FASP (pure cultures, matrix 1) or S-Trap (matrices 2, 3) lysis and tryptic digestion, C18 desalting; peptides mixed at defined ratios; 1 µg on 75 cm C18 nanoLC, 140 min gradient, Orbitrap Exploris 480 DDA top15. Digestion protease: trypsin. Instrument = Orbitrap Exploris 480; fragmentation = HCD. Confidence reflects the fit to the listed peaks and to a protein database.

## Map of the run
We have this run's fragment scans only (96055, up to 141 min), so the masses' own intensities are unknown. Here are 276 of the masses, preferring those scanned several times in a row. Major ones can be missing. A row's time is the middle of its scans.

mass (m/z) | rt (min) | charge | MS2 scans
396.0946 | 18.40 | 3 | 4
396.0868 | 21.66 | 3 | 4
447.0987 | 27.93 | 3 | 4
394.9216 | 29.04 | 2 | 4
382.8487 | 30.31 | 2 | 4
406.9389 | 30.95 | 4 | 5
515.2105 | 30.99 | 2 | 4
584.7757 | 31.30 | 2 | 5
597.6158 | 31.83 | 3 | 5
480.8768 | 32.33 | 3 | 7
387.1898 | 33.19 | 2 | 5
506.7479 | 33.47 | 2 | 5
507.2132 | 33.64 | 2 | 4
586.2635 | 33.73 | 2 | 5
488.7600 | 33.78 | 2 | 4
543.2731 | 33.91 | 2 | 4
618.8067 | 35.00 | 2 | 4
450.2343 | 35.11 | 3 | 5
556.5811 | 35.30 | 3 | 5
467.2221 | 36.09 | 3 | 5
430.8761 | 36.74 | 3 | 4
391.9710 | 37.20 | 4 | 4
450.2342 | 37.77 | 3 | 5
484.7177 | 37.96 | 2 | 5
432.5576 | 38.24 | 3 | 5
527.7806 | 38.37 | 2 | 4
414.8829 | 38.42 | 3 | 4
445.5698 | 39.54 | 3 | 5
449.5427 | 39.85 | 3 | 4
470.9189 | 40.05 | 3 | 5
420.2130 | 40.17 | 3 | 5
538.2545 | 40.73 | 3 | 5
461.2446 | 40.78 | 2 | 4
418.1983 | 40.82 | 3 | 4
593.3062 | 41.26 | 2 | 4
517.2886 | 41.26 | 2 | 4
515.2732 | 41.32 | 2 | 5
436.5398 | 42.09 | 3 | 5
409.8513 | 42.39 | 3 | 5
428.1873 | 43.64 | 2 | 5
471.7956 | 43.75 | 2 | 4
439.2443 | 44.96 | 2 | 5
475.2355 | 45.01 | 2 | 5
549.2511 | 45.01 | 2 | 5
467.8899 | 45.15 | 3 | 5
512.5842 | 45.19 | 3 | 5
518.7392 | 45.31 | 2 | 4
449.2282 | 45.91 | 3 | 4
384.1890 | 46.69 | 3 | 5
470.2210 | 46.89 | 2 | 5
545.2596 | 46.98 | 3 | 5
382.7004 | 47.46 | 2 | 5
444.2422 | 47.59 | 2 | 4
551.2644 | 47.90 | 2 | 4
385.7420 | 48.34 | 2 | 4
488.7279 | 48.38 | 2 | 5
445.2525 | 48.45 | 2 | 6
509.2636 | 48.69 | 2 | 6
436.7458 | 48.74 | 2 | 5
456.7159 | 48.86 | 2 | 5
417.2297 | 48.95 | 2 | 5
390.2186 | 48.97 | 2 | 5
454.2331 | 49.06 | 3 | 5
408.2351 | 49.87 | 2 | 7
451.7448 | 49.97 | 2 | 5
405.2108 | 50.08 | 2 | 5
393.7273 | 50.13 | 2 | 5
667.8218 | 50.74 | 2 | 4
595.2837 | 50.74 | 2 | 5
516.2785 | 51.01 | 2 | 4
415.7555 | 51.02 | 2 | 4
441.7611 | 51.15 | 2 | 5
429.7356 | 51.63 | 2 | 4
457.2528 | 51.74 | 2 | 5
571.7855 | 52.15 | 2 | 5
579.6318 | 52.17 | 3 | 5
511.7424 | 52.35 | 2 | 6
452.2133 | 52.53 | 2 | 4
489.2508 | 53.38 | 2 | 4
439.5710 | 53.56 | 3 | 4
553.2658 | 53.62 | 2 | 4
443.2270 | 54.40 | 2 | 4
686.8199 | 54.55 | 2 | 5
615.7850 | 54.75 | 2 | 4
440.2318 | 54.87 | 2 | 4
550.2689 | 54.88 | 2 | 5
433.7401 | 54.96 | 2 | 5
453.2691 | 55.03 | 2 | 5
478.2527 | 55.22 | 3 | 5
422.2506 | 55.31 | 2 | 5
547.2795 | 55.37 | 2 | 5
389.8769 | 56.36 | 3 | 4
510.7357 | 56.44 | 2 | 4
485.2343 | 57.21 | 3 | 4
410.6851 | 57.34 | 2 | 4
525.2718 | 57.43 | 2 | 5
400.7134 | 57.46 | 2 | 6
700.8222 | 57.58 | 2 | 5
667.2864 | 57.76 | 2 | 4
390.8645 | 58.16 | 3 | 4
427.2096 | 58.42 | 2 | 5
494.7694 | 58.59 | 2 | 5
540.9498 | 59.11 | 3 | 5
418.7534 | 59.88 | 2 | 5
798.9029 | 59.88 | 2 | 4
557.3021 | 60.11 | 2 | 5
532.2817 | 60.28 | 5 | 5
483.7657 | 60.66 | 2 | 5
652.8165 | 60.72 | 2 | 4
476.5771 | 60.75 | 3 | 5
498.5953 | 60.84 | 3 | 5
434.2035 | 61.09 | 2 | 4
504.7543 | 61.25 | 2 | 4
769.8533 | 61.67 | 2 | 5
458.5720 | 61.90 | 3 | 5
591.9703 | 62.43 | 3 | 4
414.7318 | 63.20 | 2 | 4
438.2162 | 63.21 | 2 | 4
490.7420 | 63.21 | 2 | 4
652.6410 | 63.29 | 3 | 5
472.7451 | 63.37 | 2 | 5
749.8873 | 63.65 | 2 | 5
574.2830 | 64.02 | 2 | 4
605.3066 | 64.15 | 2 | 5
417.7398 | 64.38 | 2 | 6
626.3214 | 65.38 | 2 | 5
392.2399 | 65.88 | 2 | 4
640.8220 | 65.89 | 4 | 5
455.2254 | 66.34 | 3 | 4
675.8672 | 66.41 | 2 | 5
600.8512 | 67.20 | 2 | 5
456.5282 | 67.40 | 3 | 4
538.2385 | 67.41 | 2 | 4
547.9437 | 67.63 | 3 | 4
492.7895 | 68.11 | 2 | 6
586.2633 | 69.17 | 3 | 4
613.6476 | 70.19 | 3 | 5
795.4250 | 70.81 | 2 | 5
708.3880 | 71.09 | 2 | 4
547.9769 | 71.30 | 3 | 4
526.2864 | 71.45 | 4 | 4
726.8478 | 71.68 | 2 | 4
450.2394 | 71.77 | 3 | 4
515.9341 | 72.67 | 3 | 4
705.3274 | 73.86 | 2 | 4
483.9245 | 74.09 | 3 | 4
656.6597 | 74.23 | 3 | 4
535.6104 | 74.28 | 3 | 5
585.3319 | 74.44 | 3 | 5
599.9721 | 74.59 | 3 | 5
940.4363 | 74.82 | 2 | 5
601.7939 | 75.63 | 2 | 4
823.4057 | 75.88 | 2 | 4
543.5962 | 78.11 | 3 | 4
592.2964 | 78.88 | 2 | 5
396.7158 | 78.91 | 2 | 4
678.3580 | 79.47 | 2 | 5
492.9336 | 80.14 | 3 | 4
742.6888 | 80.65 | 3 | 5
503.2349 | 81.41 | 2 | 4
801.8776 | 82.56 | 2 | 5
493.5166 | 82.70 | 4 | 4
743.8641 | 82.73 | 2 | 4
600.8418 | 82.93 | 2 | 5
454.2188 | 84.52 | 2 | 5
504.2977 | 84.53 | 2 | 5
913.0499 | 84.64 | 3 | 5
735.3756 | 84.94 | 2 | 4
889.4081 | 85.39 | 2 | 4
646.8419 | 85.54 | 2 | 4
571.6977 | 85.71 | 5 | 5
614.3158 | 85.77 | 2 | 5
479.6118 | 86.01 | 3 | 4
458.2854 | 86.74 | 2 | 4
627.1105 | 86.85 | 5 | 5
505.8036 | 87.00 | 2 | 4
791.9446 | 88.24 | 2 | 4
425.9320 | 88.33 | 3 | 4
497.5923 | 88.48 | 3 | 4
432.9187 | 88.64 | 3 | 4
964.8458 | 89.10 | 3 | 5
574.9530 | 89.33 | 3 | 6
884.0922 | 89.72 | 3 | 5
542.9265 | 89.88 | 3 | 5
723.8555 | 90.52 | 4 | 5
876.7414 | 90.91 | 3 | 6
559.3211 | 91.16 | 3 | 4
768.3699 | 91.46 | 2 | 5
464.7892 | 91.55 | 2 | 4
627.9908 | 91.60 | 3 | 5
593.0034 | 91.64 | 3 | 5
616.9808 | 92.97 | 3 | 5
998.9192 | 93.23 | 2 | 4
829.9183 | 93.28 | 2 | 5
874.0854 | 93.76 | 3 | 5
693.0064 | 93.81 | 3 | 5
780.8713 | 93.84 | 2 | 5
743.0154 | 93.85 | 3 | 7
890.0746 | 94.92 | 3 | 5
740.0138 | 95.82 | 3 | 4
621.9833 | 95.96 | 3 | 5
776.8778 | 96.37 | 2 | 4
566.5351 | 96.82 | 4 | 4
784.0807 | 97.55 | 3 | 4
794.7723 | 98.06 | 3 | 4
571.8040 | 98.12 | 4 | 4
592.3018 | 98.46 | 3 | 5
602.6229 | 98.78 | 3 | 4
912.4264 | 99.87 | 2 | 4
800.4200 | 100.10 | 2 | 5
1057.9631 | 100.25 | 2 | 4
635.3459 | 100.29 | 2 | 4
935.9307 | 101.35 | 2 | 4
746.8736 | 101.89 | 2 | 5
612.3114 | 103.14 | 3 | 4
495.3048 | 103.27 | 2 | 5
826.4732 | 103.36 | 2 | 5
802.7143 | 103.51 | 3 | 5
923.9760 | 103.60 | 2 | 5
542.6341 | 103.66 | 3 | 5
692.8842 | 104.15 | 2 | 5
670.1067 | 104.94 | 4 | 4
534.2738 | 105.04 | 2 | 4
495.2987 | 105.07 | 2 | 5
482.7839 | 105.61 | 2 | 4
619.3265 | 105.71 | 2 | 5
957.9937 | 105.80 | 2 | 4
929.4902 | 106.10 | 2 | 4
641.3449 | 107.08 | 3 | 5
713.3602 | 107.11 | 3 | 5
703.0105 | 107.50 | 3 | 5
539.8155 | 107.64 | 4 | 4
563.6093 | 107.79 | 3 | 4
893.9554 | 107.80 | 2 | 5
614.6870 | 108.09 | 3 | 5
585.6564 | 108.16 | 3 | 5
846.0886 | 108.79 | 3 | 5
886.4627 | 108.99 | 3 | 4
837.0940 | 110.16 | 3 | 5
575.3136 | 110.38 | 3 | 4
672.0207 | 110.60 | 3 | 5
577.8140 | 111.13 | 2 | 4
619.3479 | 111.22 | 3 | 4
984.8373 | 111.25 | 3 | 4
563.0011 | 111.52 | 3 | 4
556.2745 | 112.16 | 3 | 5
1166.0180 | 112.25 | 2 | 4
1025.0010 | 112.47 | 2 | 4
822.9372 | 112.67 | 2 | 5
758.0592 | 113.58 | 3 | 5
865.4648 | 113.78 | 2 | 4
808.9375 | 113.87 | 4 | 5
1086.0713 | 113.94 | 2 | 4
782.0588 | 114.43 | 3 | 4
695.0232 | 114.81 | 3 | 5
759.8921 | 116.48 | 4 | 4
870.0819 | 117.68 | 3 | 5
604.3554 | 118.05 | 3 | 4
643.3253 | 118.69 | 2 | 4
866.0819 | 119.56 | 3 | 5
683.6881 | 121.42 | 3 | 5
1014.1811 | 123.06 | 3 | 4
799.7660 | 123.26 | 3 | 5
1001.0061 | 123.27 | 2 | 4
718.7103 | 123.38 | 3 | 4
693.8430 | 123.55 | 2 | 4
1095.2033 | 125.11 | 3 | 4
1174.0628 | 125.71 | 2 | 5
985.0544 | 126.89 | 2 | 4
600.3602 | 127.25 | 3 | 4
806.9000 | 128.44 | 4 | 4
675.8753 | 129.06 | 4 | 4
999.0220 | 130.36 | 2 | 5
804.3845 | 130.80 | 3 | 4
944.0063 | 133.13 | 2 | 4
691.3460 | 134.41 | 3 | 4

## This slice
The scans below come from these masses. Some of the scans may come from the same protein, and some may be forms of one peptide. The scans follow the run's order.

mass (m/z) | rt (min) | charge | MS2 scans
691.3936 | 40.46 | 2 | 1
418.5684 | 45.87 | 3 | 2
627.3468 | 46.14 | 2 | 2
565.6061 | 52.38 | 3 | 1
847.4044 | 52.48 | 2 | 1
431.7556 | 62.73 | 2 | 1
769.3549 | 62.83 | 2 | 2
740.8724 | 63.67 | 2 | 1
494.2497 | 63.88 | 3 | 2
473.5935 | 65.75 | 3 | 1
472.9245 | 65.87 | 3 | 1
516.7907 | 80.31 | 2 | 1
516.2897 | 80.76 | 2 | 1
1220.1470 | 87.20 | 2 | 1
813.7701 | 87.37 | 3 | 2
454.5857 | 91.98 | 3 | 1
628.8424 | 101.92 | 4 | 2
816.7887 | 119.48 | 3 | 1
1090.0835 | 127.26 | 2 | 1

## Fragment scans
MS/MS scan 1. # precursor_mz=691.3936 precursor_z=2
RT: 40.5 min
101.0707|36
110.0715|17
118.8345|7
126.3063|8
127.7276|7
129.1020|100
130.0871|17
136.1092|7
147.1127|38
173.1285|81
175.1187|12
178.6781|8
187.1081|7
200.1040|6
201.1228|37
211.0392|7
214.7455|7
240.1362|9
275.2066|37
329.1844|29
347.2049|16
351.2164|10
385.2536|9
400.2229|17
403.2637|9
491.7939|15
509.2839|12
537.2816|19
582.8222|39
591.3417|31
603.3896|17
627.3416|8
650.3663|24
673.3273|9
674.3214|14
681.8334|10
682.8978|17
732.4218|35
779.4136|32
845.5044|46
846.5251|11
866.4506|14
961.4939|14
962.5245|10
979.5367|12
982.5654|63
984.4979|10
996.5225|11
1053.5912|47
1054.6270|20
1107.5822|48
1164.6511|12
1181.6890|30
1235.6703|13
What each peak is: y1+ +K 147.1127, y2+ +K 275.2066, y3+ +Q 403.2637, y5+ +SL 603.3896, y6+ +E 732.4218, y7+ +L 845.5044, y8+ +H 982.5654, y8++ 491.7939, y9+ +A 1053.5912, y10++ +Q 591.3417, b2+ +TV 201.1228, b3+ +Q 329.1844, b4+ +A 400.2229, b5+ +H 537.2816, b6+ +L 650.3663, b7+ +E 779.4136, b8+ +S 866.4506, b9+ +L 979.5367, b10+ +Q 1107.5822, b11+ +K 1235.6703, y1-H2O+ 129.1020, y1-NH3+ 130.0871, y10-NH3+ 1164.6511, y10-NH3++ 582.8222, b9-H2O+ 961.4939, a2+ 173.1285, a5+ 509.2839, internal QA 200.1040, imm Q 101.0707, imm H 110.0715
Likeliest peptide: TVQAHLESLQKK
Assignment confidence: 99%
From: DUF465 domain-containing protein (B5P46_16295, A0A1B1CBH8, Rhizobium leguminosarum)

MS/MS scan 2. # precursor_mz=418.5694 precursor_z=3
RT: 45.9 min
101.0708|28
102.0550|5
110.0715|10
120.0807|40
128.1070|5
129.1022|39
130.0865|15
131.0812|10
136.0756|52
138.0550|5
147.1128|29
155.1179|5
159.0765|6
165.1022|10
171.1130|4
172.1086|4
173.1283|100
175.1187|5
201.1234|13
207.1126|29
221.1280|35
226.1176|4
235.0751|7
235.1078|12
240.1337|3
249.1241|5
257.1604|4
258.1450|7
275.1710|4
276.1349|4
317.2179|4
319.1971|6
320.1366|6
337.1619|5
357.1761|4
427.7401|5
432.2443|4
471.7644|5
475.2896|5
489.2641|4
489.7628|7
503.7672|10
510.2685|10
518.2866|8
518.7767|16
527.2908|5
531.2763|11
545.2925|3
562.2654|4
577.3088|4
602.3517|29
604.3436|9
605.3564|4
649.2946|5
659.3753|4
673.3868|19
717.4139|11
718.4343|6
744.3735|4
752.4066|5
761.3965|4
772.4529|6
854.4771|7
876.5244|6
Compared with scan 1, this peptide measures about 128.09 Da lighter. Shared peaks include that scan's b2+ and y1+. Moved by the same mass, divided by the ion's charge: scan 1's y3+ to 275.1710 (y2+ here), y7+ to 717.4139 (y6+ here), y8+ to 854.4771 (y7+ here), y8++ to 427.7401 (y7++ here), y10++ to 527.2908 (y9++ here).
What each peak is: y1+ +K 147.1128, y2+ +Q 275.1710, y4+ +SL 475.2896, y6+ +LE 717.4139, y7+ +H 854.4771, y7++ 427.7401, y9++ +QA 527.2908, b2+ +TV 201.1234, y1-H2O+ 129.1022, y1-NH3+ 130.0865, y2-H2O+ 257.1604, y2-NH3+ 258.1450, y9-H2O++ 518.2866, y9-NH3++ 518.7767, b7-H2O+ 761.3965, b10-H2O++ 545.2925, a2+ 173.1283, internal QAH 337.1619, imm Q 101.0708, imm E 102.0550, imm H 110.0715
Likeliest peptide: TVQAHLESLQK
Assignment confidence: 90%
From: DUF465 domain-containing protein (B5P46_16295, A0A1B1CBH8, Rhizobium leguminosarum)
Likely also present: TFSM[+15.9949]IKPDATK/3 at m/z 418.88, with b2+ 249.1241, y3+ 319.1971, y5+ 531.2763, y6+ 659.3753, y7+ 772.4529

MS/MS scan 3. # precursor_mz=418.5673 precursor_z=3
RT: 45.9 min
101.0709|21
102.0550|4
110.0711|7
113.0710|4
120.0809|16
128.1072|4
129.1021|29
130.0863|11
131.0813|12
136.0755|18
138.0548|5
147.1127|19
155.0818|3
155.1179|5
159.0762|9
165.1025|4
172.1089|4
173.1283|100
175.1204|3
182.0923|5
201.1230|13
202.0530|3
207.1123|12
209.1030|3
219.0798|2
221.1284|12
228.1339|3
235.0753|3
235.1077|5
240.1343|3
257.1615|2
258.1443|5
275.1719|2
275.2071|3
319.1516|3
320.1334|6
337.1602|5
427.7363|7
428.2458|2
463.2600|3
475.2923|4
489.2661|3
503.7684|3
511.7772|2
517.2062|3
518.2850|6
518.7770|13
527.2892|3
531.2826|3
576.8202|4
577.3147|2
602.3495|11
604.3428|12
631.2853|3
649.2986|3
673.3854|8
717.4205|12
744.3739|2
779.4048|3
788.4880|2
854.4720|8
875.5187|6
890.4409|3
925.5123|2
Same precursor as scan 2 and at about the same time. Recurring here: scan 2's b2+, y1+, y2+, y4+, y6+, y7+, y7++ and y9++.
What each peak is: y1+ +K 147.1127, y2+ +Q 275.1719, y4+ +SL 475.2923, y6+ +LE 717.4205, y7+ +H 854.4720, y7++ 427.7363, y8+ +A 925.5123, y8++ 463.2600, y9++ +Q 527.2892, y10++ +V 576.8202, b2+ +TV 201.1230, b7+ 779.4048, y1-H2O+ 129.1021, y1-NH3+ 130.0863, y2-H2O+ 257.1615, y2-NH3+ 258.1443, y9-H2O++ 518.2850, y9-NH3++ 518.7770, a2+ 173.1283, internal AH 209.1030, internal VQ 228.1339, internal QAH 337.1602, imm Q 101.0709, imm E 102.0550, imm H 110.0711
Likeliest peptide: TVQAHLESLQK
Assignment confidence: 99%
From: DUF465 domain-containing protein (B5P46_16295, A0A1B1CBH8, Rhizobium leguminosarum)

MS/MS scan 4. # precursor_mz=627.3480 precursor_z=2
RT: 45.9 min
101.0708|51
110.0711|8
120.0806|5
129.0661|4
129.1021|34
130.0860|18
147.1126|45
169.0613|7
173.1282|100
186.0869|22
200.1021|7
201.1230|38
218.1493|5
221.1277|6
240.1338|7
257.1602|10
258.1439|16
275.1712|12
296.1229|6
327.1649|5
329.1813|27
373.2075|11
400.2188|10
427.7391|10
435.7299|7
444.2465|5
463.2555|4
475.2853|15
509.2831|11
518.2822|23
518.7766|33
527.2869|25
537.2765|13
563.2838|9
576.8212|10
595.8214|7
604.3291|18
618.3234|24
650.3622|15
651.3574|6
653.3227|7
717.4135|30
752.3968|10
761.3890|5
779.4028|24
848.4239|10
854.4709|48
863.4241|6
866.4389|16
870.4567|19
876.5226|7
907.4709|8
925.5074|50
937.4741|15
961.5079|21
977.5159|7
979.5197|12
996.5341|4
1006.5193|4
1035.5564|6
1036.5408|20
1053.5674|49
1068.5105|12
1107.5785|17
Same neutral mass as scan 3, at another charge and at about the same time. Shared peaks include that scan's y4+, y6+, y7+, y7++, y8+, y8++, y9++ and y10++.
What each peak is: y1+ +K 147.1126, y2+ +Q 275.1712, y4+ +SL 475.2853, y5+ +E 604.3291, y6+ +L 717.4135, y7+ +H 854.4709, y7++ 427.7391, y8+ +A 925.5074, y8++ 463.2555, y9+ +Q 1053.5674, y9++ 527.2869, y10++ +V 576.8212, b2+ +TV 201.1230, b3+ +Q 329.1813, b4+ +A 400.2188, b5+ +H 537.2765, b6+ +L 650.3622, b7+ +E 779.4028, b8+ +S 866.4389, b9+ +L 979.5197, b10+ +Q 1107.5785, y1-H2O+ 129.1021, y1-NH3+ 130.0860, y2-H2O+ 257.1602, y2-NH3+ 258.1439, y9-H2O+ 1035.5564, y9-NH3+ 1036.5408, y9-H2O++ 518.2822, y9-NH3++ 518.7766, b7-H2O+ 761.3890, b8-H2O+ 848.4239, b9-H2O+ 961.5079, a2+ 173.1282, a5+ 509.2831, internal QA 200.1021, imm Q 101.0708, imm H 110.0711
Likeliest peptide: TVQAHLESLQK
Assignment confidence: 99%
From: DUF465 domain-containing protein (B5P46_16295, A0A1B1CBH8, Rhizobium leguminosarum)
Likely also present: GQMGQVNYSAAK/2 at m/z 627.30, with b2+ 186.0869, y2+ 218.1493, y6+ 653.3227, y7+ 752.3968, y9+ 937.4741, y10+ 1068.5105

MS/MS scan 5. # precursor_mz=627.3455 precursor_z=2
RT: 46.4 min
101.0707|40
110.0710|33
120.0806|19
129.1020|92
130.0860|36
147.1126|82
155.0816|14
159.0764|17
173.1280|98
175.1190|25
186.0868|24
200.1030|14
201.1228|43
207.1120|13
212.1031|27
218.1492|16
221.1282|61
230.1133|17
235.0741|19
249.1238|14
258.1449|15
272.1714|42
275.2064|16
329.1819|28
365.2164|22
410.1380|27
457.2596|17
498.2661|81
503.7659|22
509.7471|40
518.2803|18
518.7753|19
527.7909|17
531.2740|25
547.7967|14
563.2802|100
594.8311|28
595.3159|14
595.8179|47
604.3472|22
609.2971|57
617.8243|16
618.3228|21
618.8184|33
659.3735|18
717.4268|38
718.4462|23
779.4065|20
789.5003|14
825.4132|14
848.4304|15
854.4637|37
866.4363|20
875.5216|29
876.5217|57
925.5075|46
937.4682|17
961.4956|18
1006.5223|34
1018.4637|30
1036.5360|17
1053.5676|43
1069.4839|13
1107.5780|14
The same neutral mass as scan 3, at another charge. Recurring here: that scan's b2+, b7+, y1+, y7+ and y8+.
What each peak is: y1+ +K 147.1126, y7+ 854.4637, y8+ +A 925.5075, y9+ +Q 1053.5676, b2+ +TV 201.1228, b3+ +Q 329.1819, b7+ 779.4065, b8+ +S 866.4363, b10+ +LQ 1107.5780, y1-H2O+ 129.1020, y1-NH3+ 130.0860, y2-NH3+ 258.1449, y9-NH3+ 1036.5360, y9-H2O++ 518.2803, y9-NH3++ 518.7753, b8-H2O+ 848.4304, a2+ 173.1280, imm Q 101.0707, imm H 110.0710
Likeliest peptide: TVQAHLESLQK
Assignment confidence: 99%
From: DUF465 domain-containing protein (B5P46_16295, A0A1B1CBH8, Rhizobium leguminosarum)

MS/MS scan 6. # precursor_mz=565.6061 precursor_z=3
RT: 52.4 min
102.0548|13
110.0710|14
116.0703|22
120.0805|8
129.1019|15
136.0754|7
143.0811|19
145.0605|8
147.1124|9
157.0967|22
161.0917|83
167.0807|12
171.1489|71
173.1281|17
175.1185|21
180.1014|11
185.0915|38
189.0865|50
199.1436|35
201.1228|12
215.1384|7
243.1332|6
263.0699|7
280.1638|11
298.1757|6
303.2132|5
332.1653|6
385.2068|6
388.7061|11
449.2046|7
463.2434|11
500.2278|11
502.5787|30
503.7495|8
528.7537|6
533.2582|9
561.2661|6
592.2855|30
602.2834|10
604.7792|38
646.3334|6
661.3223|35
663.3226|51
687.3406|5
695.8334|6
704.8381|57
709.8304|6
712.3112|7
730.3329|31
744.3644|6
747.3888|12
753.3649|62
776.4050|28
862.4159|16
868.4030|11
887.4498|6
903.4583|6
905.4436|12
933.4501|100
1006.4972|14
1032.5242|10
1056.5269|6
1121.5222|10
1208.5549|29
What each peak is: y1+ +R 175.1185, y2+ +K 303.2132, y3+ +C[+57.0215] 463.2434, y4+ +E 592.2855, y5+ +A 663.3226, y5++ 332.1653, y6+ +L 776.4050, y6++ 388.7061, y7+ +E 905.4436, y8+ +T 1006.4972, y8++ 503.7495, y9+ +D 1121.5222, y9++ 561.2661, y10+ +S 1208.5549, y10++ 604.7792, y11++ +I 661.3223, y12++ +S 704.8381, y13++ +P 753.3649, y13+++ 502.5787, b2+ +TS 189.0865, y12-H2O++ 695.8334, y13-H2O++ 744.3644, a2+ 161.0917, internal SP-CO 157.0967, internal SP-H2O 167.0807, internal SI-CO 173.1281, internal SP 185.0915, internal SI 201.1228, internal EL-CO 215.1384, internal EL 243.1332, internal PSI-H2O 280.1638, internal PSI 298.1757, internal SPSI 385.2068, imm E 102.0548
Likeliest peptide: TSPSISDTELAEC[+57.0215]KR picked at isotope +1
Assignment confidence: 99%
From: DUF465 domain-containing protein (B5P46_16295, A0A1B1CBH8, Rhizobium leguminosarum)

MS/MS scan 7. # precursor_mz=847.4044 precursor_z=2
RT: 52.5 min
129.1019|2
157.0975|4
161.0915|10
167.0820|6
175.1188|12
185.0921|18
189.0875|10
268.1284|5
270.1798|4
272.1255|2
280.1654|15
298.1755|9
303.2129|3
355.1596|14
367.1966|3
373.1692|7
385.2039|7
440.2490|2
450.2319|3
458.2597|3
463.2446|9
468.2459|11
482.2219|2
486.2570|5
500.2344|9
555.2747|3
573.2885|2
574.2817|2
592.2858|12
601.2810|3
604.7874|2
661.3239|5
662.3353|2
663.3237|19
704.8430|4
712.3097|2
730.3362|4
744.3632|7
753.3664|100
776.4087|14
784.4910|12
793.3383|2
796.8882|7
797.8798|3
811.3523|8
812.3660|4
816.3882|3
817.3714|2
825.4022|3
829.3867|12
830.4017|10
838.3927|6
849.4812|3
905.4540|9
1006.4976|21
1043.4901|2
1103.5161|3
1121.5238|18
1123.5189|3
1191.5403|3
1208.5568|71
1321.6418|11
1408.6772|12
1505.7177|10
What each peak is: y1+ +R 175.1188, y2+ +K 303.2129, y3+ +C[+57.0215] 463.2446, y4+ +E 592.2858, y5+ +A 663.3237, y6+ +L 776.4087, y7+ +E 905.4540, y8+ +T 1006.4976, y9+ +D 1121.5238, y10+ +S 1208.5568, y10++ 604.7874, y11+ +I 1321.6418, y11++ 661.3239, y12+ +S 1408.6772, y12++ 704.8430, y13+ +P 1505.7177, y13++ 753.3664, y14++ +S 796.8882, b2+ +TS 189.0875, b4+ +PS 373.1692, b5+ +I 486.2570, b6+ +S 573.2885, y4-H2O+ 574.2817, y9-H2O+ 1103.5161, y10-NH3+ 1191.5403, y13-H2O++ 744.3632, b3-H2O+ 268.1284, b4-H2O+ 355.1596, b5-H2O+ 468.2459, b6-H2O+ 555.2747, a2+ 161.0915, a5+ 458.2597, p-H2O++ 838.3927, internal SP-CO 157.0975, internal SP-H2O 167.0820, internal SP 185.0921, internal SPS 272.1255, internal PSI-H2O 280.1654, internal PSI 298.1755, internal PSISD 500.2344, internal PSISDT 601.2810
Likeliest peptide: TSPSISDTELAEC[+57.0215]KR
Assignment confidence: 99%
From: DUF465 domain-containing protein (B5P46_16295, A0A1B1CBH8, Rhizobium leguminosarum)

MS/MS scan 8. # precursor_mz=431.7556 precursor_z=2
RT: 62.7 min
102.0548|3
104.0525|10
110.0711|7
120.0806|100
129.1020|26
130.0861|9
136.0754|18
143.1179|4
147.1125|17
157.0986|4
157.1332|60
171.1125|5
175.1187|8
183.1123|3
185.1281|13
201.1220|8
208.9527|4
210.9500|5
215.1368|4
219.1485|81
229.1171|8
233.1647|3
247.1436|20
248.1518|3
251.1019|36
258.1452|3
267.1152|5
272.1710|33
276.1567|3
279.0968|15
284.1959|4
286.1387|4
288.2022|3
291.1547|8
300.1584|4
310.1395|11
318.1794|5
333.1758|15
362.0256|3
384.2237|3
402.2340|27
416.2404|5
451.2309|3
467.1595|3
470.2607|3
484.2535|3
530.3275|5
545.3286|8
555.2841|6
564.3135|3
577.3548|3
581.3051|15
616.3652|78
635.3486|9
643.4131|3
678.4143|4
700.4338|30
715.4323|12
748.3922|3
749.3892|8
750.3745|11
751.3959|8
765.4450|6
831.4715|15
What each peak is: y1+ +K 147.1125, y2+ +E 276.1567, y3+ +G 333.1758, y5+ +IV 545.3286, y6+ +A 616.3652, y7+ +V 715.4323, b2+ +FV 247.1436, b3+ +A 318.1794, b5+ +IV 530.3275, y1-H2O+ 129.1020, y1-NH3+ 130.0861, y2-H2O+ 258.1452, a2+ 219.1485, internal VA-CO 143.1179, internal VG 157.0986, internal VA 171.1125, internal VAI 284.1959, internal VGE 286.1387, imm E 102.0548, imm F 120.0806
Likeliest peptide: FVAIVGEK
Assignment confidence: 99%
From: FAD binding oxidoreductase (RL0959, Q1MKP8, Rhizobium johnstonii)
Likely also present: ALDYMGLKPGTK/3 at m/z 431.90, with b2+ 185.1281, y4+ 402.2340, y6+ 643.4131, y7+ 700.4338, y8+ 831.4715

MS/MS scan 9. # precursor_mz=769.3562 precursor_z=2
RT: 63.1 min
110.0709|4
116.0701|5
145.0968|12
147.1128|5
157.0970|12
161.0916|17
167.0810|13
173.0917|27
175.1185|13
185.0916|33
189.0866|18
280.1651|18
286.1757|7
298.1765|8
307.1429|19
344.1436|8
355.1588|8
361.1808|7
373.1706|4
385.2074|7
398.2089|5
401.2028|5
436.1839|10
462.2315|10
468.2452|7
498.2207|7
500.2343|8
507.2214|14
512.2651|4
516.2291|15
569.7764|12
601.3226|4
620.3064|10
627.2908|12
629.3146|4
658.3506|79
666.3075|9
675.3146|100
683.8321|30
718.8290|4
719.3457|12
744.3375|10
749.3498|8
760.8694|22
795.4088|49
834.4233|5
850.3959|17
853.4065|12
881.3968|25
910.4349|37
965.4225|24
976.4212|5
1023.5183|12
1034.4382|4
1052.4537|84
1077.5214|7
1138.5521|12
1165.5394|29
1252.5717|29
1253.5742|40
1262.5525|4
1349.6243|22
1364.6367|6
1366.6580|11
Against scan 7, this peptide measures about 156.10 Da lighter. The peaks in common include scan 7's b2+ and b4+. Shifted by that mass: scan 7's y2+ to 147.1128 (y1+ here), y3+ to 307.1429 (y2+ here), y4+ to 436.1839 (y3+ here), y5+ to 507.2214 (y4+ here), y6+ to 620.3064 (y5+ here).
What each peak is: y1+ +K 147.1128, y2+ +C[+57.0215] 307.1429, y3+ +E 436.1839, y4+ +A 507.2214, y5+ +L 620.3064, y6+ +E 749.3498, y7+ +T 850.3959, y8+ +D 965.4225, y9+ +S 1052.4537, y10+ +I 1165.5394, y11+ +S 1252.5717, y12+ +P 1349.6243, y12++ 675.3146, y13++ +S 718.8290, b2+ +TS 189.0866, b4+ +PS 373.1706, y9-H2O+ 1034.4382, y12-H2O++ 666.3075, b4-H2O+ 355.1588, b5-H2O+ 468.2452, a2+ 161.0916, internal SP-CO 157.0970, internal SP-H2O 167.0810, internal SP 185.0916, internal PSI-H2O 280.1651, internal PSI 298.1765, internal SPSI 385.2074, internal PSISD 500.2343
Likeliest peptide: TSPSISDTELAEC[+57.0215]K
Assignment confidence: 99%
From: DUF465 domain-containing protein (B5P46_16295, A0A1B1CBH8, Rhizobium leguminosarum)
Likely also present: TALDDIDHPVTGER/2 at m/z 769.88, with b2+ 173.0917, y1+ 175.1185, b3+ 286.1757, y3+ 361.1808, b4+ 401.2028, y4+ 462.2315, b5+ 516.2291, b6+ 629.3146, y6+ 658.3506, b7+ 744.3375, y7+ 795.4088, b8+ 881.3968, y8+ 910.4349, y9+ 1023.5183, b10+ 1077.5214, y10+ 1138.5521, y11+ 1253.5742, b13+ 1364.6367, y12+ 1366.6580

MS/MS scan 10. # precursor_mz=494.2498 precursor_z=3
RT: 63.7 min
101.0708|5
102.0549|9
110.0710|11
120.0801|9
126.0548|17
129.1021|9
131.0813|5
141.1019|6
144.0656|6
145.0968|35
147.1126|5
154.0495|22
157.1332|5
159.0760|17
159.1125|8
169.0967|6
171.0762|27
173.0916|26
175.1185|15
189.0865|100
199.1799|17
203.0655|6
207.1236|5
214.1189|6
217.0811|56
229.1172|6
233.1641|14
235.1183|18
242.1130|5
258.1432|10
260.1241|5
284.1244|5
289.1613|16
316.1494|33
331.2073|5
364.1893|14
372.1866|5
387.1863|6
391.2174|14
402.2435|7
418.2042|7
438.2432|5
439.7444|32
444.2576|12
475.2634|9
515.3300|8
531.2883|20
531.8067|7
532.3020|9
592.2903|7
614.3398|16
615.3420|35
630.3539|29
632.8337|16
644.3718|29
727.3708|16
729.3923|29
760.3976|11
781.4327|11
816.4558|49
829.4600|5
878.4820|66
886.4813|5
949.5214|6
What each peak is: y1+ +R 175.1185, y2+ +N 289.1613, y3+ +E 418.2042, y4+ +I 531.2883, y5+ +L 644.3718, y6+ +H 781.4327, y6++ 391.2174, y7+ +P 878.4820, y7++ 439.7444, y8+ +A 949.5214, y8++ 475.2634, y9++ +L 531.8067, y11++ +SD 632.8337, b2+ +SE 217.0811, a2+ 189.0865, internal AP-CO 141.1019, internal AP 169.0967, internal SD 203.0655, internal PH-CO 207.1236, internal DL 229.1172, internal PH 235.1183, internal SDL 316.1494, internal SDLA 387.1863, imm E 102.0549, imm H 110.0710
Likeliest peptide: SESDLAPHLIENR
Assignment confidence: 99%
From: FAD binding oxidoreductase (RL0959, Q1MKP8, Rhizobium johnstonii)
Likely also present: TASVDILNR/2 at m/z 494.77, with b2+ 173.0916, b3+ 260.1241, y3+ 402.2435, y4+ 515.3300, y5+ 630.3539, y7+ 816.4558

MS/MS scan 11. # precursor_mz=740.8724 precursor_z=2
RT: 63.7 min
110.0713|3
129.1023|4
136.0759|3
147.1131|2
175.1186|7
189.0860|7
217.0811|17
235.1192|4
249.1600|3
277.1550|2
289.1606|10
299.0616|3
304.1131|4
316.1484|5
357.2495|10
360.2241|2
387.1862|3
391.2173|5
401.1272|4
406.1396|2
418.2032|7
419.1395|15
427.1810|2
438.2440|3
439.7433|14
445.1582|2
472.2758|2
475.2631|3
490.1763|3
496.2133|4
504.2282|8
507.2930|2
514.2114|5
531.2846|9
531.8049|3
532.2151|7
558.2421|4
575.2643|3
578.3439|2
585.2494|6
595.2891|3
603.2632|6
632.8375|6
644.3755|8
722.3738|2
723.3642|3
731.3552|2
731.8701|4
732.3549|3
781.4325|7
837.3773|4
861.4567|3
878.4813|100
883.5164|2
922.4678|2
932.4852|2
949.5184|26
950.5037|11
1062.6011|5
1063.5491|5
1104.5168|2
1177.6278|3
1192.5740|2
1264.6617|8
The same neutral mass as scan 10, at another charge and at about the same time. Shared peaks include scan 10's y6+, y6++, y7+, y7++, y8+, y8++, y9++ and y11++.
What each peak is: y1+ +R 175.1186, y2+ +N 289.1606, y3+ +E 418.2032, y4+ +I 531.2846, y5+ +L 644.3755, y6+ +H 781.4325, y6++ 391.2173, y7+ +P 878.4813, y7++ 439.7433, y8+ +A 949.5184, y8++ 475.2631, y9+ +L 1062.6011, y9++ 531.8049, y10+ +D 1177.6278, y11+ +S 1264.6617, y11++ 632.8375, b2+ +SE 217.0811, b3+ +S 304.1131, b4+ +D 419.1395, b6+ +LA 603.2632, b8+ +PH 837.3773, b11+ +LIE 1192.5740, y7-NH3+ 861.4567, y8-NH3+ 932.4852, b4-H2O+ 401.1272, b5-H2O+ 514.2114, b6-H2O+ 585.2494, a2+ 189.0860, a6+ 575.2643, p-H2O++ 731.8701, p-NH3++ 732.3549, internal PH 235.1192, internal SDL 316.1484, internal SDLA 387.1862, imm H 110.0713
Likeliest peptide: SESDLAPHLIENR
Assignment confidence: 99%
From: FAD binding oxidoreductase (RL0959, Q1MKP8, Rhizobium johnstonii)

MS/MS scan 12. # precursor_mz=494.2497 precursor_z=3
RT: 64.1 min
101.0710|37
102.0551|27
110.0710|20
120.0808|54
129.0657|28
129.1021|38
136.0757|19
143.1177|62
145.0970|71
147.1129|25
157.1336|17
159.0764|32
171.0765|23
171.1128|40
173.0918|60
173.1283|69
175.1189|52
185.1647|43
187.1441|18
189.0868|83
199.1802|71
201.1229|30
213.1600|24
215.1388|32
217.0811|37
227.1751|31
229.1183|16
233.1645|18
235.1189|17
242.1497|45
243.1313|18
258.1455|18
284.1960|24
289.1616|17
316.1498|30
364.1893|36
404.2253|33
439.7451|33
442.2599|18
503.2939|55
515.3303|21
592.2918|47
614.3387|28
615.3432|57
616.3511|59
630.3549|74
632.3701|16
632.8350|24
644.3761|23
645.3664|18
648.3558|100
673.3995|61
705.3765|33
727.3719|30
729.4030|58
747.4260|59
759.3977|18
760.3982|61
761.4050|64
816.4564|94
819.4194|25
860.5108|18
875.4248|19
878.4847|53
The same precursor as scan 10 and at about the same time. Shared peaks include scan 10's b2+, y1+, y2+, y5+, y7+, y7++ and y11++.
What each peak is: y1+ +R 175.1189, y2+ +N 289.1616, y5+ +LIE 644.3761, y7+ +PH 878.4847, y7++ 439.7451, y11++ 632.8350, b2+ +SE 217.0811, a2+ 189.0868, imm E 102.0551, imm H 110.0710
Likeliest peptide: SESDLAPHLIENR
Assignment confidence: 90%
From: FAD binding oxidoreductase (RL0959, Q1MKP8, Rhizobium johnstonii)

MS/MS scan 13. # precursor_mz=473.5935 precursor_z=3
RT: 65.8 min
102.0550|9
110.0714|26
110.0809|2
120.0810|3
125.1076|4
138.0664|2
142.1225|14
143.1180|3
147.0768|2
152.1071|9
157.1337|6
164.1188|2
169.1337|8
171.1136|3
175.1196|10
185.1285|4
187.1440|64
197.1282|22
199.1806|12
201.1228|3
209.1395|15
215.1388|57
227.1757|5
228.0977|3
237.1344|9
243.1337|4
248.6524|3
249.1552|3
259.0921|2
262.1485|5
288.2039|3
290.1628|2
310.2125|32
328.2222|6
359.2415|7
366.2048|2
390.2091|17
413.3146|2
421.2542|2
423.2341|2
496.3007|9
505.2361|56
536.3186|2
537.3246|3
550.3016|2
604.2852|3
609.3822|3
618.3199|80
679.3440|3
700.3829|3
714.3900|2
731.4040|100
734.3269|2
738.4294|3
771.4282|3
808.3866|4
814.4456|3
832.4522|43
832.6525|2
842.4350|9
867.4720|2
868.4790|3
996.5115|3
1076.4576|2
What each peak is: y1+ +R 175.1196, y2+ +L 288.2039, y3+ +A 359.2415, y4+ +H 496.3007, y4++ 248.6524, y5+ +L 609.3822, y6+ +E 738.4294, y7+ +E 867.4720, y8+ +E 996.5115, b2+ +HV 237.1344, b4+ +AL 421.2542, b5+ +E 550.3016, b6+ +E 679.3440, b7+ +E 808.3866, b3-H2O+ 290.1628, a2+ 209.1395, imm E 102.0550, imm H 110.0714, y7+ isotope 868.4790
Likeliest peptide: HVALEEELHALR picked at isotope +2
Assignment confidence: 90%
From: DUF465 domain-containing protein (B5P46_16295, A0A1B1CBH8, Rhizobium leguminosarum)

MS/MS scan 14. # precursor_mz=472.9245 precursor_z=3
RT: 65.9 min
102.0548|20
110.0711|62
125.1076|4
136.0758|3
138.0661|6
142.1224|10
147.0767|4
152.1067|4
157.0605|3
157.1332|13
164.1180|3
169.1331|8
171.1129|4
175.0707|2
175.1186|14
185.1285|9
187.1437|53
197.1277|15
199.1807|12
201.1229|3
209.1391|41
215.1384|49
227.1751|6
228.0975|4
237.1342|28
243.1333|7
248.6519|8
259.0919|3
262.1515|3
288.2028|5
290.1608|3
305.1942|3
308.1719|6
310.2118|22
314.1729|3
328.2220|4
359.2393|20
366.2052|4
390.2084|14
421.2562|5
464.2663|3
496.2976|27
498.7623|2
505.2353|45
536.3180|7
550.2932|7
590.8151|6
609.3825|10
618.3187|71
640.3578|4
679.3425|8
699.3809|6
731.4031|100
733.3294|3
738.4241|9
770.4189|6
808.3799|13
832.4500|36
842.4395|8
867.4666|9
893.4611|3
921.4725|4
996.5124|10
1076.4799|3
What each peak is: y1+ +R 175.1186, y2+ +L 288.2028, y3+ +A 359.2393, y4+ +H 496.2976, y4++ 248.6519, y5+ +L 609.3825, y5++ 305.1942, y6+ +E 738.4241, y7+ +E 867.4666, y8+ +E 996.5124, y8++ 498.7623, y10++ +AL 590.8151, y11++ +V 640.3578, b2+ +HV 237.1342, b3+ +A 308.1719, b4+ +L 421.2562, b5+ +E 550.2932, b6+ +E 679.3425, b7+ +E 808.3799, b8+ +L 921.4725, b3-H2O+ 290.1608, a2+ 209.1391, internal ALE 314.1729, imm E 102.0548, imm H 110.0711
Likeliest peptide: HVALEEELHALR
Assignment confidence: 99%
From: DUF465 domain-containing protein (B5P46_16295, A0A1B1CBH8, Rhizobium leguminosarum)

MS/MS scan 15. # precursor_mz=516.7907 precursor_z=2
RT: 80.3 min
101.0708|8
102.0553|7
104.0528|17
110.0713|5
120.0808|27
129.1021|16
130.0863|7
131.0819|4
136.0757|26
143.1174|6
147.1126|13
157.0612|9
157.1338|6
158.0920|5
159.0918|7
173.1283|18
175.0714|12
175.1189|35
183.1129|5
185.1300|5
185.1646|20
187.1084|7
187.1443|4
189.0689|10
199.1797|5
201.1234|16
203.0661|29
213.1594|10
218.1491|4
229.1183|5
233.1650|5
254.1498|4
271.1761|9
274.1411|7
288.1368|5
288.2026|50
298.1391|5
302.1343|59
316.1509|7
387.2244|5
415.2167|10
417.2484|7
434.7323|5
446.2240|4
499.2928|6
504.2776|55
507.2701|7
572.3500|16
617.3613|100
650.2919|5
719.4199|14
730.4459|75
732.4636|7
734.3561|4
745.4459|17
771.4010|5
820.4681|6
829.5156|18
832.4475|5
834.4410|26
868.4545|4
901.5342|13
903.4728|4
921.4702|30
What each peak is: y1+ +R 175.1189, y3+ +LE 417.2484, y4+ +S 504.2776, y5+ +L 617.3613, y6+ +I 730.4459, y7+ +V 829.5156, b2+ +SD 203.0661, b3+ +V 302.1343, b4+ +I 415.2167, y1-NH3+ 158.0920, a2+ 175.0714, a3+ 274.1411, a4+ 387.2244, internal LS-CO 173.1283, internal LS-H2O 183.1129, internal VI-CO 185.1646, internal LS 201.1234, internal VI 213.1594, imm E 102.0553
Likeliest peptide: SDVILSLER picked at isotope +1
Assignment confidence: 98%
From: FAD binding oxidoreductase (RL0959, Q1MKP8, Rhizobium johnstonii)

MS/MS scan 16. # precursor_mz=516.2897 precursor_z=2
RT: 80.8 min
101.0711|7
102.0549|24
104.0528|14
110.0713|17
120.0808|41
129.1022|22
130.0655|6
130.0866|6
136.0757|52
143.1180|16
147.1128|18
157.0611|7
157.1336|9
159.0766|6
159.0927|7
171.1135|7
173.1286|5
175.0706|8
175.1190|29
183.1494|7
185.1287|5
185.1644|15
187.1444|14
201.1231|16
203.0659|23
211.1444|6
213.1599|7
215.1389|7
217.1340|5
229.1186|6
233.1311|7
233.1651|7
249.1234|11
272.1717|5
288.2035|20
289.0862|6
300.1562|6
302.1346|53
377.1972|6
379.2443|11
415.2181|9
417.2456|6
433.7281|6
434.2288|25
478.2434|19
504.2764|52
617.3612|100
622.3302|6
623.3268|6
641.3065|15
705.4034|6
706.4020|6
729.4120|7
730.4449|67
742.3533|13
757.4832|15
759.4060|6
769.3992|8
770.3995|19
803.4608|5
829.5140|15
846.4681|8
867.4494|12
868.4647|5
What each peak is: y1+ +R 175.1190, y3+ +LE 417.2456, y4+ +S 504.2764, y5+ +L 617.3612, y6+ +I 730.4449, y7+ +V 829.5140, b2+ +SD 203.0659, b3+ +V 302.1346, b4+ +I 415.2181, a2+ 175.0706, imm E 102.0549
Likeliest peptide: SDVILSLER
Assignment confidence: 99%
From: FAD binding oxidoreductase (RL0959, Q1MKP8, Rhizobium johnstonii)

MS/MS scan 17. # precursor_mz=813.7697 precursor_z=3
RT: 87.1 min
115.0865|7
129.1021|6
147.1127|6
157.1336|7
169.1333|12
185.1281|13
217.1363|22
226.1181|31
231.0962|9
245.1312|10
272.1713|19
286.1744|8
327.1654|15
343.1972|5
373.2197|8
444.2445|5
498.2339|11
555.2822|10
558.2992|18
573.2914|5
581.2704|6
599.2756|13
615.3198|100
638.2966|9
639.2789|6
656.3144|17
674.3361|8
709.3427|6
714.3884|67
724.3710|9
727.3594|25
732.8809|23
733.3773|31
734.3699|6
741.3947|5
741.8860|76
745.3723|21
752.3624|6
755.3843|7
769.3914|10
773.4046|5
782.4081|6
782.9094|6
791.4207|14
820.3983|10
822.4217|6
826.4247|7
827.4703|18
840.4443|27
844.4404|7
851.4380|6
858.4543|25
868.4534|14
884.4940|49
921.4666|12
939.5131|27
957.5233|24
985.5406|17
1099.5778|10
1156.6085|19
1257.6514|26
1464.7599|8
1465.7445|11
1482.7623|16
What each peak is: y2+ +PR 272.1713, y3+ +T 373.2197, y5+ +GQ 558.2992, y6+ +G 615.3198, y7+ +V 714.3884, y8+ +L 827.4703, y9+ +G 884.4940, y10+ +T 985.5406, y11+ +N 1099.5778, y12+ +G 1156.6085, y13+ +T 1257.6514, y15+ +PQ 1482.7623, y15++ 741.8860, y16++ +V 791.4207, b2+ +LA 185.1281, b3+ +T 286.1744, b6+ +ETG 573.2914, b7+ +T 674.3361, b8+ +A 745.3723, b9+ +I 858.4543, b10+ +V 957.5233, y15-H2O+ 1464.7599, y15-NH3+ 1465.7445, y15-H2O++ 732.8809, y15-NH3++ 733.3773, y16-H2O++ 782.4081, y16-NH3++ 782.9094, b6-H2O+ 555.2822, b8-H2O+ 727.3594, b9-H2O+ 840.4443, b10-H2O+ 939.5131, a2+ 157.1336, internal PQ 226.1181, internal TE 231.0962, internal PQT 327.1654, internal GTAI 343.1972, internal PQTGNT 599.2756
Likeliest peptide: LATETGTAIVPQTGNTGLVGGQTPR
Assignment confidence: 99%
From: FAD binding oxidoreductase (RL0959, Q1MKP8, Rhizobium johnstonii)

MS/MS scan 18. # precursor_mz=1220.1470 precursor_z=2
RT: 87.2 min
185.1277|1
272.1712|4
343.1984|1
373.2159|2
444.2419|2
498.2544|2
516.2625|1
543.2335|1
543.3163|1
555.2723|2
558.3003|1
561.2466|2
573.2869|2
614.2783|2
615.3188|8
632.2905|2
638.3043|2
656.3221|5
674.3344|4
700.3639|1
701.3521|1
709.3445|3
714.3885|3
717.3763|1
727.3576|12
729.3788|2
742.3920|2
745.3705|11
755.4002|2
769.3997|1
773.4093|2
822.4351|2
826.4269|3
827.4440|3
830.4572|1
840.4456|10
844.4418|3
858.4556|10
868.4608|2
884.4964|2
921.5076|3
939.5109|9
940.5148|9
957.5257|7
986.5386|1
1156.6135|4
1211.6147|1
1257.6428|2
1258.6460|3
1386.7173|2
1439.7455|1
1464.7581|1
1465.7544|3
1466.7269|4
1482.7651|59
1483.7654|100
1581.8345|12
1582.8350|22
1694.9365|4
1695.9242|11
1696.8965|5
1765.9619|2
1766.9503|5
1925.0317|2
Same neutral mass as scan 17, at another charge and at about the same time. The peaks in common include that scan's y3+, y5+, y6+, y7+, y9+, y12+, y13+ and y15+.
What each peak is: y2+ +PR 272.1712, y3+ +T 373.2159, y5+ +GQ 558.3003, y6+ +G 615.3188, y7+ +V 714.3885, y9+ +GL 884.4964, y12+ +GNT 1156.6135, y13+ +T 1257.6428, y15+ +PQ 1482.7651, y16+ +V 1581.8345, y17+ +I 1694.9365, y18+ +A 1765.9619, b2+ +LA 185.1277, b5+ +TET 516.2625, b6+ +G 573.2869, b7+ +T 674.3344, b8+ +A 745.3705, b9+ +I 858.4556, b10+ +V 957.5257, y15-H2O+ 1464.7581, y15-NH3+ 1465.7544, b5-H2O+ 498.2544, b6-H2O+ 555.2723, b7-H2O+ 656.3221, b8-H2O+ 727.3576, b9-H2O+ 840.4456, b10-H2O+ 939.5109, a8+ 717.3763, a9+ 830.4572, p-NH3++ 1211.6147, internal GTAI 343.1984, b10-H2O+ isotope 940.5148, y13+ isotope 1258.6460, y15+ isotope 1483.7654, y16+ isotope 1582.8350
Likeliest peptide: LATETGTAIVPQTGNTGLVGGQTPR
Assignment confidence: 99%
From: FAD binding oxidoreductase (RL0959, Q1MKP8, Rhizobium johnstonii)

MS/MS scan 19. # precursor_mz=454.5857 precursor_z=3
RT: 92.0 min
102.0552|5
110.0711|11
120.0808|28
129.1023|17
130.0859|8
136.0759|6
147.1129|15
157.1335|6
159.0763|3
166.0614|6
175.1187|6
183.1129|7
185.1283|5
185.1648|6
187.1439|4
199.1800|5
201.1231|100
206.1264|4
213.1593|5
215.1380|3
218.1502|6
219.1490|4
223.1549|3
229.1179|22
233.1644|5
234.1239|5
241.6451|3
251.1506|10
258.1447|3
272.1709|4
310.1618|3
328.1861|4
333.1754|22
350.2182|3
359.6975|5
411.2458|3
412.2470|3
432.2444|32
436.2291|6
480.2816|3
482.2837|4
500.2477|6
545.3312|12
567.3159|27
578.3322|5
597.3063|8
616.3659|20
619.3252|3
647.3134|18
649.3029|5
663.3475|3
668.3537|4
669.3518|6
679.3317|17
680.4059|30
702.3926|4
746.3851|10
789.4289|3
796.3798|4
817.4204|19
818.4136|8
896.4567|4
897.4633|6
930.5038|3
Against scan 8, this peptide measures about 499.24 Da heavier. Recurring here: scan 8's y1+, y3+, y5+ and y6+. Shifted by that mass: scan 8's b2+ to 746.3851 (b6+ here), b3+ to 817.4204 (b7+ here).
What each peak is: y1+ +K 147.1129, y3+ +GE 333.1754, y4+ +V 432.2444, y5+ +I 545.3312, y6+ +A 616.3659, y10++ 567.3159, b2+ +DL 229.1179, b4+ +DR 500.2477, b5+ +F 647.3134, b6+ +V 746.3851, b7+ +A 817.4204, b8+ +I 930.5038, y1-H2O+ 129.1023, y1-NH3+ 130.0859, y2-H2O+ 258.1447, a2+ 201.1231, a7+ 789.4289, internal AI-CO 157.1335, internal AI 185.1283, internal IV-CO 185.1648, internal IV 213.1593, imm E 102.0552, imm F 120.0808
Likeliest peptide: DLDRFVAIVGEK
Assignment confidence: 99%
From: FAD binding oxidoreductase (RL0959, Q1MKP8, Rhizobium johnstonii)

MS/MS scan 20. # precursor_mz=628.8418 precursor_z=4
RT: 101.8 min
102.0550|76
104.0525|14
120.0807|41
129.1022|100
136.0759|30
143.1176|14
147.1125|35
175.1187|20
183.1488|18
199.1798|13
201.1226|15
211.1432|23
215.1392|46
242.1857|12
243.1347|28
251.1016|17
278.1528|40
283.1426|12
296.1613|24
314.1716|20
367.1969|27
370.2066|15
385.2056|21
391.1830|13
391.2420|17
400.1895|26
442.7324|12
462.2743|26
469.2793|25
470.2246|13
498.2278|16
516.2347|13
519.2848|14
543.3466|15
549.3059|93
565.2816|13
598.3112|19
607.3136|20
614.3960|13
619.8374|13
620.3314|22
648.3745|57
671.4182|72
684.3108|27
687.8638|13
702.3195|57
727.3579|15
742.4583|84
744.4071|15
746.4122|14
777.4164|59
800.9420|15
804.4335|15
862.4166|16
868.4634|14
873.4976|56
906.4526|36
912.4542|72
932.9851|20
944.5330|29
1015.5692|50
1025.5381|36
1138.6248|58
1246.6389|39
What each peak is: y1+ +K 147.1125, y2+ +M 278.1528, y4+ +AI 462.2743, y5+ +S 549.3059, y6+ +V 648.3745, y7+ +E 777.4164, y8+ +E 906.4526, y12+ 1246.6389, y13++ +K 687.8638, y14++ +L 744.4071, y15++ +L 800.9420, b7+ 702.3195, b8++ +P 400.1895, b9+ +L 912.4542, b10+ +L 1025.5381, b11+ +L 1138.6248, b17++ 868.4634, b18++ +E 932.9851, y1-H2O+ 129.1022, b7-H2O+ 684.3108, b8-H2O++ 391.1830, a2+ 143.1176, internal PL-CO 183.1488, internal PL 211.1432, internal LK 242.1857, internal KPGS 370.2066, internal PGSVE 470.2246, imm E 102.0550, imm M 104.0525, imm Y 136.0759
Likeliest peptide: GLYHGSSPLLLKPGSVEEVSAIMK
Assignment confidence: 99%
From: FAD binding oxidoreductase (RL0959, Q1MKP8, Rhizobium johnstonii)
Likely also present: EIAAMAGAILAAR/2 at m/z 629.35, with y1+ 175.1187, b2+ 243.1347, b3+ 314.1716, b4+ 385.2056, y6+ 614.3960, y7+ 671.4182, y8+ 742.4583, y9+ 873.4976, y10+ 944.5330, y11+ 1015.5692

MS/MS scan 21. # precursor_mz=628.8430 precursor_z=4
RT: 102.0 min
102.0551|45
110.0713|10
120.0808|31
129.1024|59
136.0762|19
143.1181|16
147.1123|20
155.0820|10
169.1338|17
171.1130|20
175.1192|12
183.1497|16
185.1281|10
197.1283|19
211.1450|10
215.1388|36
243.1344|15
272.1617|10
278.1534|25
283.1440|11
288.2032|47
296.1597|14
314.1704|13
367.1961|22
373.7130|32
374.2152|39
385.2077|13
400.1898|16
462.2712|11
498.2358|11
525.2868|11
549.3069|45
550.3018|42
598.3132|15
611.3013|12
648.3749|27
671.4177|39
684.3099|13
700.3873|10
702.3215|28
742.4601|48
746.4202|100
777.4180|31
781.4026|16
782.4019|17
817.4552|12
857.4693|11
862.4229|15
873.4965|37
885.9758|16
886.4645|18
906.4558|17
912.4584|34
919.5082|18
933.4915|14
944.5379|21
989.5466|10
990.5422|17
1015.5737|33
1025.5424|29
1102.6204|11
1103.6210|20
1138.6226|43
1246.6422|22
The same precursor as scan 20 and at about the same time. Recurring here: that scan's y1+, y2+, y4+, y5+, y6+, y7+, y8+ and y12+.
What each peak is: y1+ +K 147.1123, y2+ +M 278.1534, y4+ +AI 462.2712, y5+ +S 549.3069, y6+ +V 648.3749, y7+ +E 777.4180, y8+ +E 906.4558, y12+ 1246.6422, b2+ +GL 171.1130, b7+ 702.3215, b8++ +P 400.1898, b9+ +L 912.4584, b10+ +L 1025.5424, b11+ +L 1138.6226, y1-H2O+ 129.1024, y3-NH3+ 374.2152, b7-H2O+ 684.3099, a2+ 143.1181, internal SAI 272.1617, imm E 102.0551, imm H 110.0713, imm Y 136.0762
Likeliest peptide: GLYHGSSPLLLKPGSVEEVSAIMK
Assignment confidence: 99%
From: FAD binding oxidoreductase (RL0959, Q1MKP8, Rhizobium johnstonii)
Likely also present: EIAAMAGAILAAR/2 at m/z 629.35, with y1+ 175.1192, b2+ 243.1344, b3+ 314.1704, b4+ 385.2077, y7+ 671.4177, y8+ 742.4601, y9+ 873.4965, y10+ 944.5379, y11+ 1015.5737

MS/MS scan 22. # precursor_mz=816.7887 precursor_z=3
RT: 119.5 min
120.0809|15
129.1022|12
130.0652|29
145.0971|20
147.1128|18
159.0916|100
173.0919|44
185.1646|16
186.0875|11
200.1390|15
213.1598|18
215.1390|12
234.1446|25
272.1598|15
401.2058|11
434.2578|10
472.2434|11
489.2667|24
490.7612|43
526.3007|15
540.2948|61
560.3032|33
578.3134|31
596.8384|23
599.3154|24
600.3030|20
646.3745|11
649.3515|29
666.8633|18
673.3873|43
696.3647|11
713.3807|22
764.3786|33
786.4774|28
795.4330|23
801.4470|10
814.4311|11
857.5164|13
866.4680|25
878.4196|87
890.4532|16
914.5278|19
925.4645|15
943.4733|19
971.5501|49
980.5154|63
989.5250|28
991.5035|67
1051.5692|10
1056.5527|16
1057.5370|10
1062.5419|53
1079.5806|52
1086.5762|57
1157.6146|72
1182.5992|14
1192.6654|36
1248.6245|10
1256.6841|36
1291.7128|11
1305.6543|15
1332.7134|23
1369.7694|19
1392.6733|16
What each peak is: y1+ +K 147.1128, y4+ +DVQ 489.2667, y5+ +A 560.3032, y6+ +L 673.3873, y7+ +I 786.4774, y8+ +A 857.5164, y9+ +G 914.5278, y10+ +G 971.5501, y11+ +D 1086.5762, y12+ +A 1157.6146, y13+ +V 1256.6841, y14+ +L 1369.7694, b5+ 599.3154, b6+ +P 696.3647, b7+ +V 795.4330, b8+ +A 866.4680, b9+ +N 980.5154, b9++ 490.7612, b10+ +V 1079.5806, b10++ 540.2948, b11+ +L 1192.6654, b11++ 596.8384, b12++ +V 646.3745, y1-H2O+ 129.1022, y4-NH3+ 472.2434, internal VL-CO 185.1646, internal AN 186.0875, internal VL 213.1598
Likeliest peptide: IRDVDPVANVLVADGGAILADVQK
Assignment confidence: 99%
From: FAD binding oxidoreductase (RL0959, Q1MKP8, Rhizobium johnstonii)
Likely also present: TAVEAQLTELSGWALNDAGSSISK/3 at m/z 816.74, with b2+ 173.0919, y2+ 234.1446, b3+ 272.1598, b4+ 401.2058, y4+ 434.2578, y6+ 578.3134, y7+ 649.3515, b7+ 713.3807, y8+ 764.3786, b8+ 814.4311, y9+ 878.4196, b9+ 943.4733, y10+ 991.5035, b10+ 1056.5527, y11+ 1062.5419, y12+ 1248.6245, y14+ 1392.6733

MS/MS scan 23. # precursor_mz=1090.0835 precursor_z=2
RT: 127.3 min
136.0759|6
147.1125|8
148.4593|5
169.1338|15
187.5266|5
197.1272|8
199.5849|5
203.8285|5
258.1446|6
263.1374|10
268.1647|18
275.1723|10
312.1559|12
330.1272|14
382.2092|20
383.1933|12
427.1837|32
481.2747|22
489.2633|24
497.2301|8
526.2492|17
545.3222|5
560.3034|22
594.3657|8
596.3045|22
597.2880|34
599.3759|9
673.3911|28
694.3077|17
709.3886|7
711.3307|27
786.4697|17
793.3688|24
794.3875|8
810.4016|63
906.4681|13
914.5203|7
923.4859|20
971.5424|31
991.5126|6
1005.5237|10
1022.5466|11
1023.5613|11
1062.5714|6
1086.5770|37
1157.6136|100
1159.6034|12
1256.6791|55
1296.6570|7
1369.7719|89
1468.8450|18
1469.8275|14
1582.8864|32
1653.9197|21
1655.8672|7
Relative to scan 22, the neutral mass is about 269.19 Da lighter. The peaks in common include that scan's y6+, y7+, y9+, y10+, y11+, y12+, y13+ and y14+. Shifted by that mass: scan 22's b5+ to 330.1272 (b3+ here), b6+ to 427.1837 (b4+ here), b7+ to 526.2492 (b5+ here), b8+ to 597.2880 (b6+ here), b9+ to 711.3307 (b7+ here).
What each peak is: y1+ +K 147.1125, y2+ +Q 275.1723, y4+ +DV 489.2633, y5+ +A 560.3034, y6+ +L 673.3911, y7+ +I 786.4697, y9+ +GA 914.5203, y10+ +G 971.5424, y11+ +D 1086.5770, y12+ +A 1157.6136, y13+ +V 1256.6791, y14+ +L 1369.7719, y15+ +V 1468.8450, y16+ +N 1582.8864, y17+ +A 1653.9197, b3+ +DVD 330.1272, b4+ +P 427.1837, b5+ +V 526.2492, b6+ +A 597.2880, b7+ +N 711.3307, b8+ +V 810.4016, b9+ +L 923.4859, b10+ +V 1022.5466, y2-NH3+ 258.1446, y21-H2O++ 1023.5613, b7-NH3+ 694.3077, b8-NH3+ 793.3688, b9-NH3+ 906.4681, b10-NH3+ 1005.5237, internal PV-CO 169.1338, internal PV 197.1272, internal PVA 268.1647, internal VDP 312.1559, internal PVAN 382.2092, internal DPVA 383.1933, internal PVANV 481.2747
Likeliest peptide: DVDPVANVLVADGGAILADVQK
Assignment confidence: 99%
From: FAD binding oxidoreductase (RL0959, Q1MKP8, Rhizobium johnstonii)

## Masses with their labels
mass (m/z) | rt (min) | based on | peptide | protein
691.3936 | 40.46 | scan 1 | TVQAHLESLQKK | DUF465 domain-containing protein (A0A1B1CBH8)
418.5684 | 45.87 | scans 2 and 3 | TVQAHLESLQK | DUF465 domain-containing protein (A0A1B1CBH8)
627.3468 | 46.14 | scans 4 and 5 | TVQAHLESLQK | DUF465 domain-containing protein (A0A1B1CBH8)
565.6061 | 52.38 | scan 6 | TSPSISDTELAEC[+57.0215]KR picked at isotope +1 | DUF465 domain-containing protein (A0A1B1CBH8)
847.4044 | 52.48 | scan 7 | TSPSISDTELAEC[+57.0215]KR | DUF465 domain-containing protein (A0A1B1CBH8)
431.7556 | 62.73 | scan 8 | FVAIVGEK | FAD binding oxidoreductase (Q1MKP8)
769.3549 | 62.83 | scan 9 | TSPSISDTELAEC[+57.0215]K | DUF465 domain-containing protein (A0A1B1CBH8)
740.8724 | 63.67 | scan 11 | SESDLAPHLIENR | FAD binding oxidoreductase (Q1MKP8)
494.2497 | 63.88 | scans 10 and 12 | SESDLAPHLIENR | FAD binding oxidoreductase (Q1MKP8)
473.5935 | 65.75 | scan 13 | HVALEEELHALR picked at isotope +2 | DUF465 domain-containing protein (A0A1B1CBH8)
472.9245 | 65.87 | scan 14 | HVALEEELHALR | DUF465 domain-containing protein (A0A1B1CBH8)
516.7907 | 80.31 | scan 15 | SDVILSLER picked at isotope +1 | FAD binding oxidoreductase (Q1MKP8)
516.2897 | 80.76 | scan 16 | SDVILSLER | FAD binding oxidoreductase (Q1MKP8)
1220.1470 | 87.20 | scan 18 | LATETGTAIVPQTGNTGLVGGQTPR | FAD binding oxidoreductase (Q1MKP8)
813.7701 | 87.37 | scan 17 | LATETGTAIVPQTGNTGLVGGQTPR | FAD binding oxidoreductase (Q1MKP8)
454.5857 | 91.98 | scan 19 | DLDRFVAIVGEK | FAD binding oxidoreductase (Q1MKP8)
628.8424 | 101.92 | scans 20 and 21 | GLYHGSSPLLLKPGSVEEVSAIMK | FAD binding oxidoreductase (Q1MKP8)
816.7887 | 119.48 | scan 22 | IRDVDPVANVLVADGGAILADVQK | FAD binding oxidoreductase (Q1MKP8)
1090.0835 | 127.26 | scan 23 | DVDPVANVLVADGGAILADVQK | FAD binding oxidoreductase (Q1MKP8)

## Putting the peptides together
- Scans 1, 2, 3, 4, 5, 6, 7, 9, 13 and 14: 5 peptides of DUF465 domain-containing protein (B5P46_16295, A0A1B1CBH8, Rhizobium leguminosarum). These scans cover residues 2-40 of its 57 residues.
- Scans 8, 10, 11, 12, 15, 16, 17, 18, 19, 20, 21, 22 and 23: 8 peptides of FAD binding oxidoreductase (RL0959, Q1MKP8, Rhizobium johnstonii). These scans cover residues 8-19, 24-85, 89-97 and 101-124 of its 476 residues.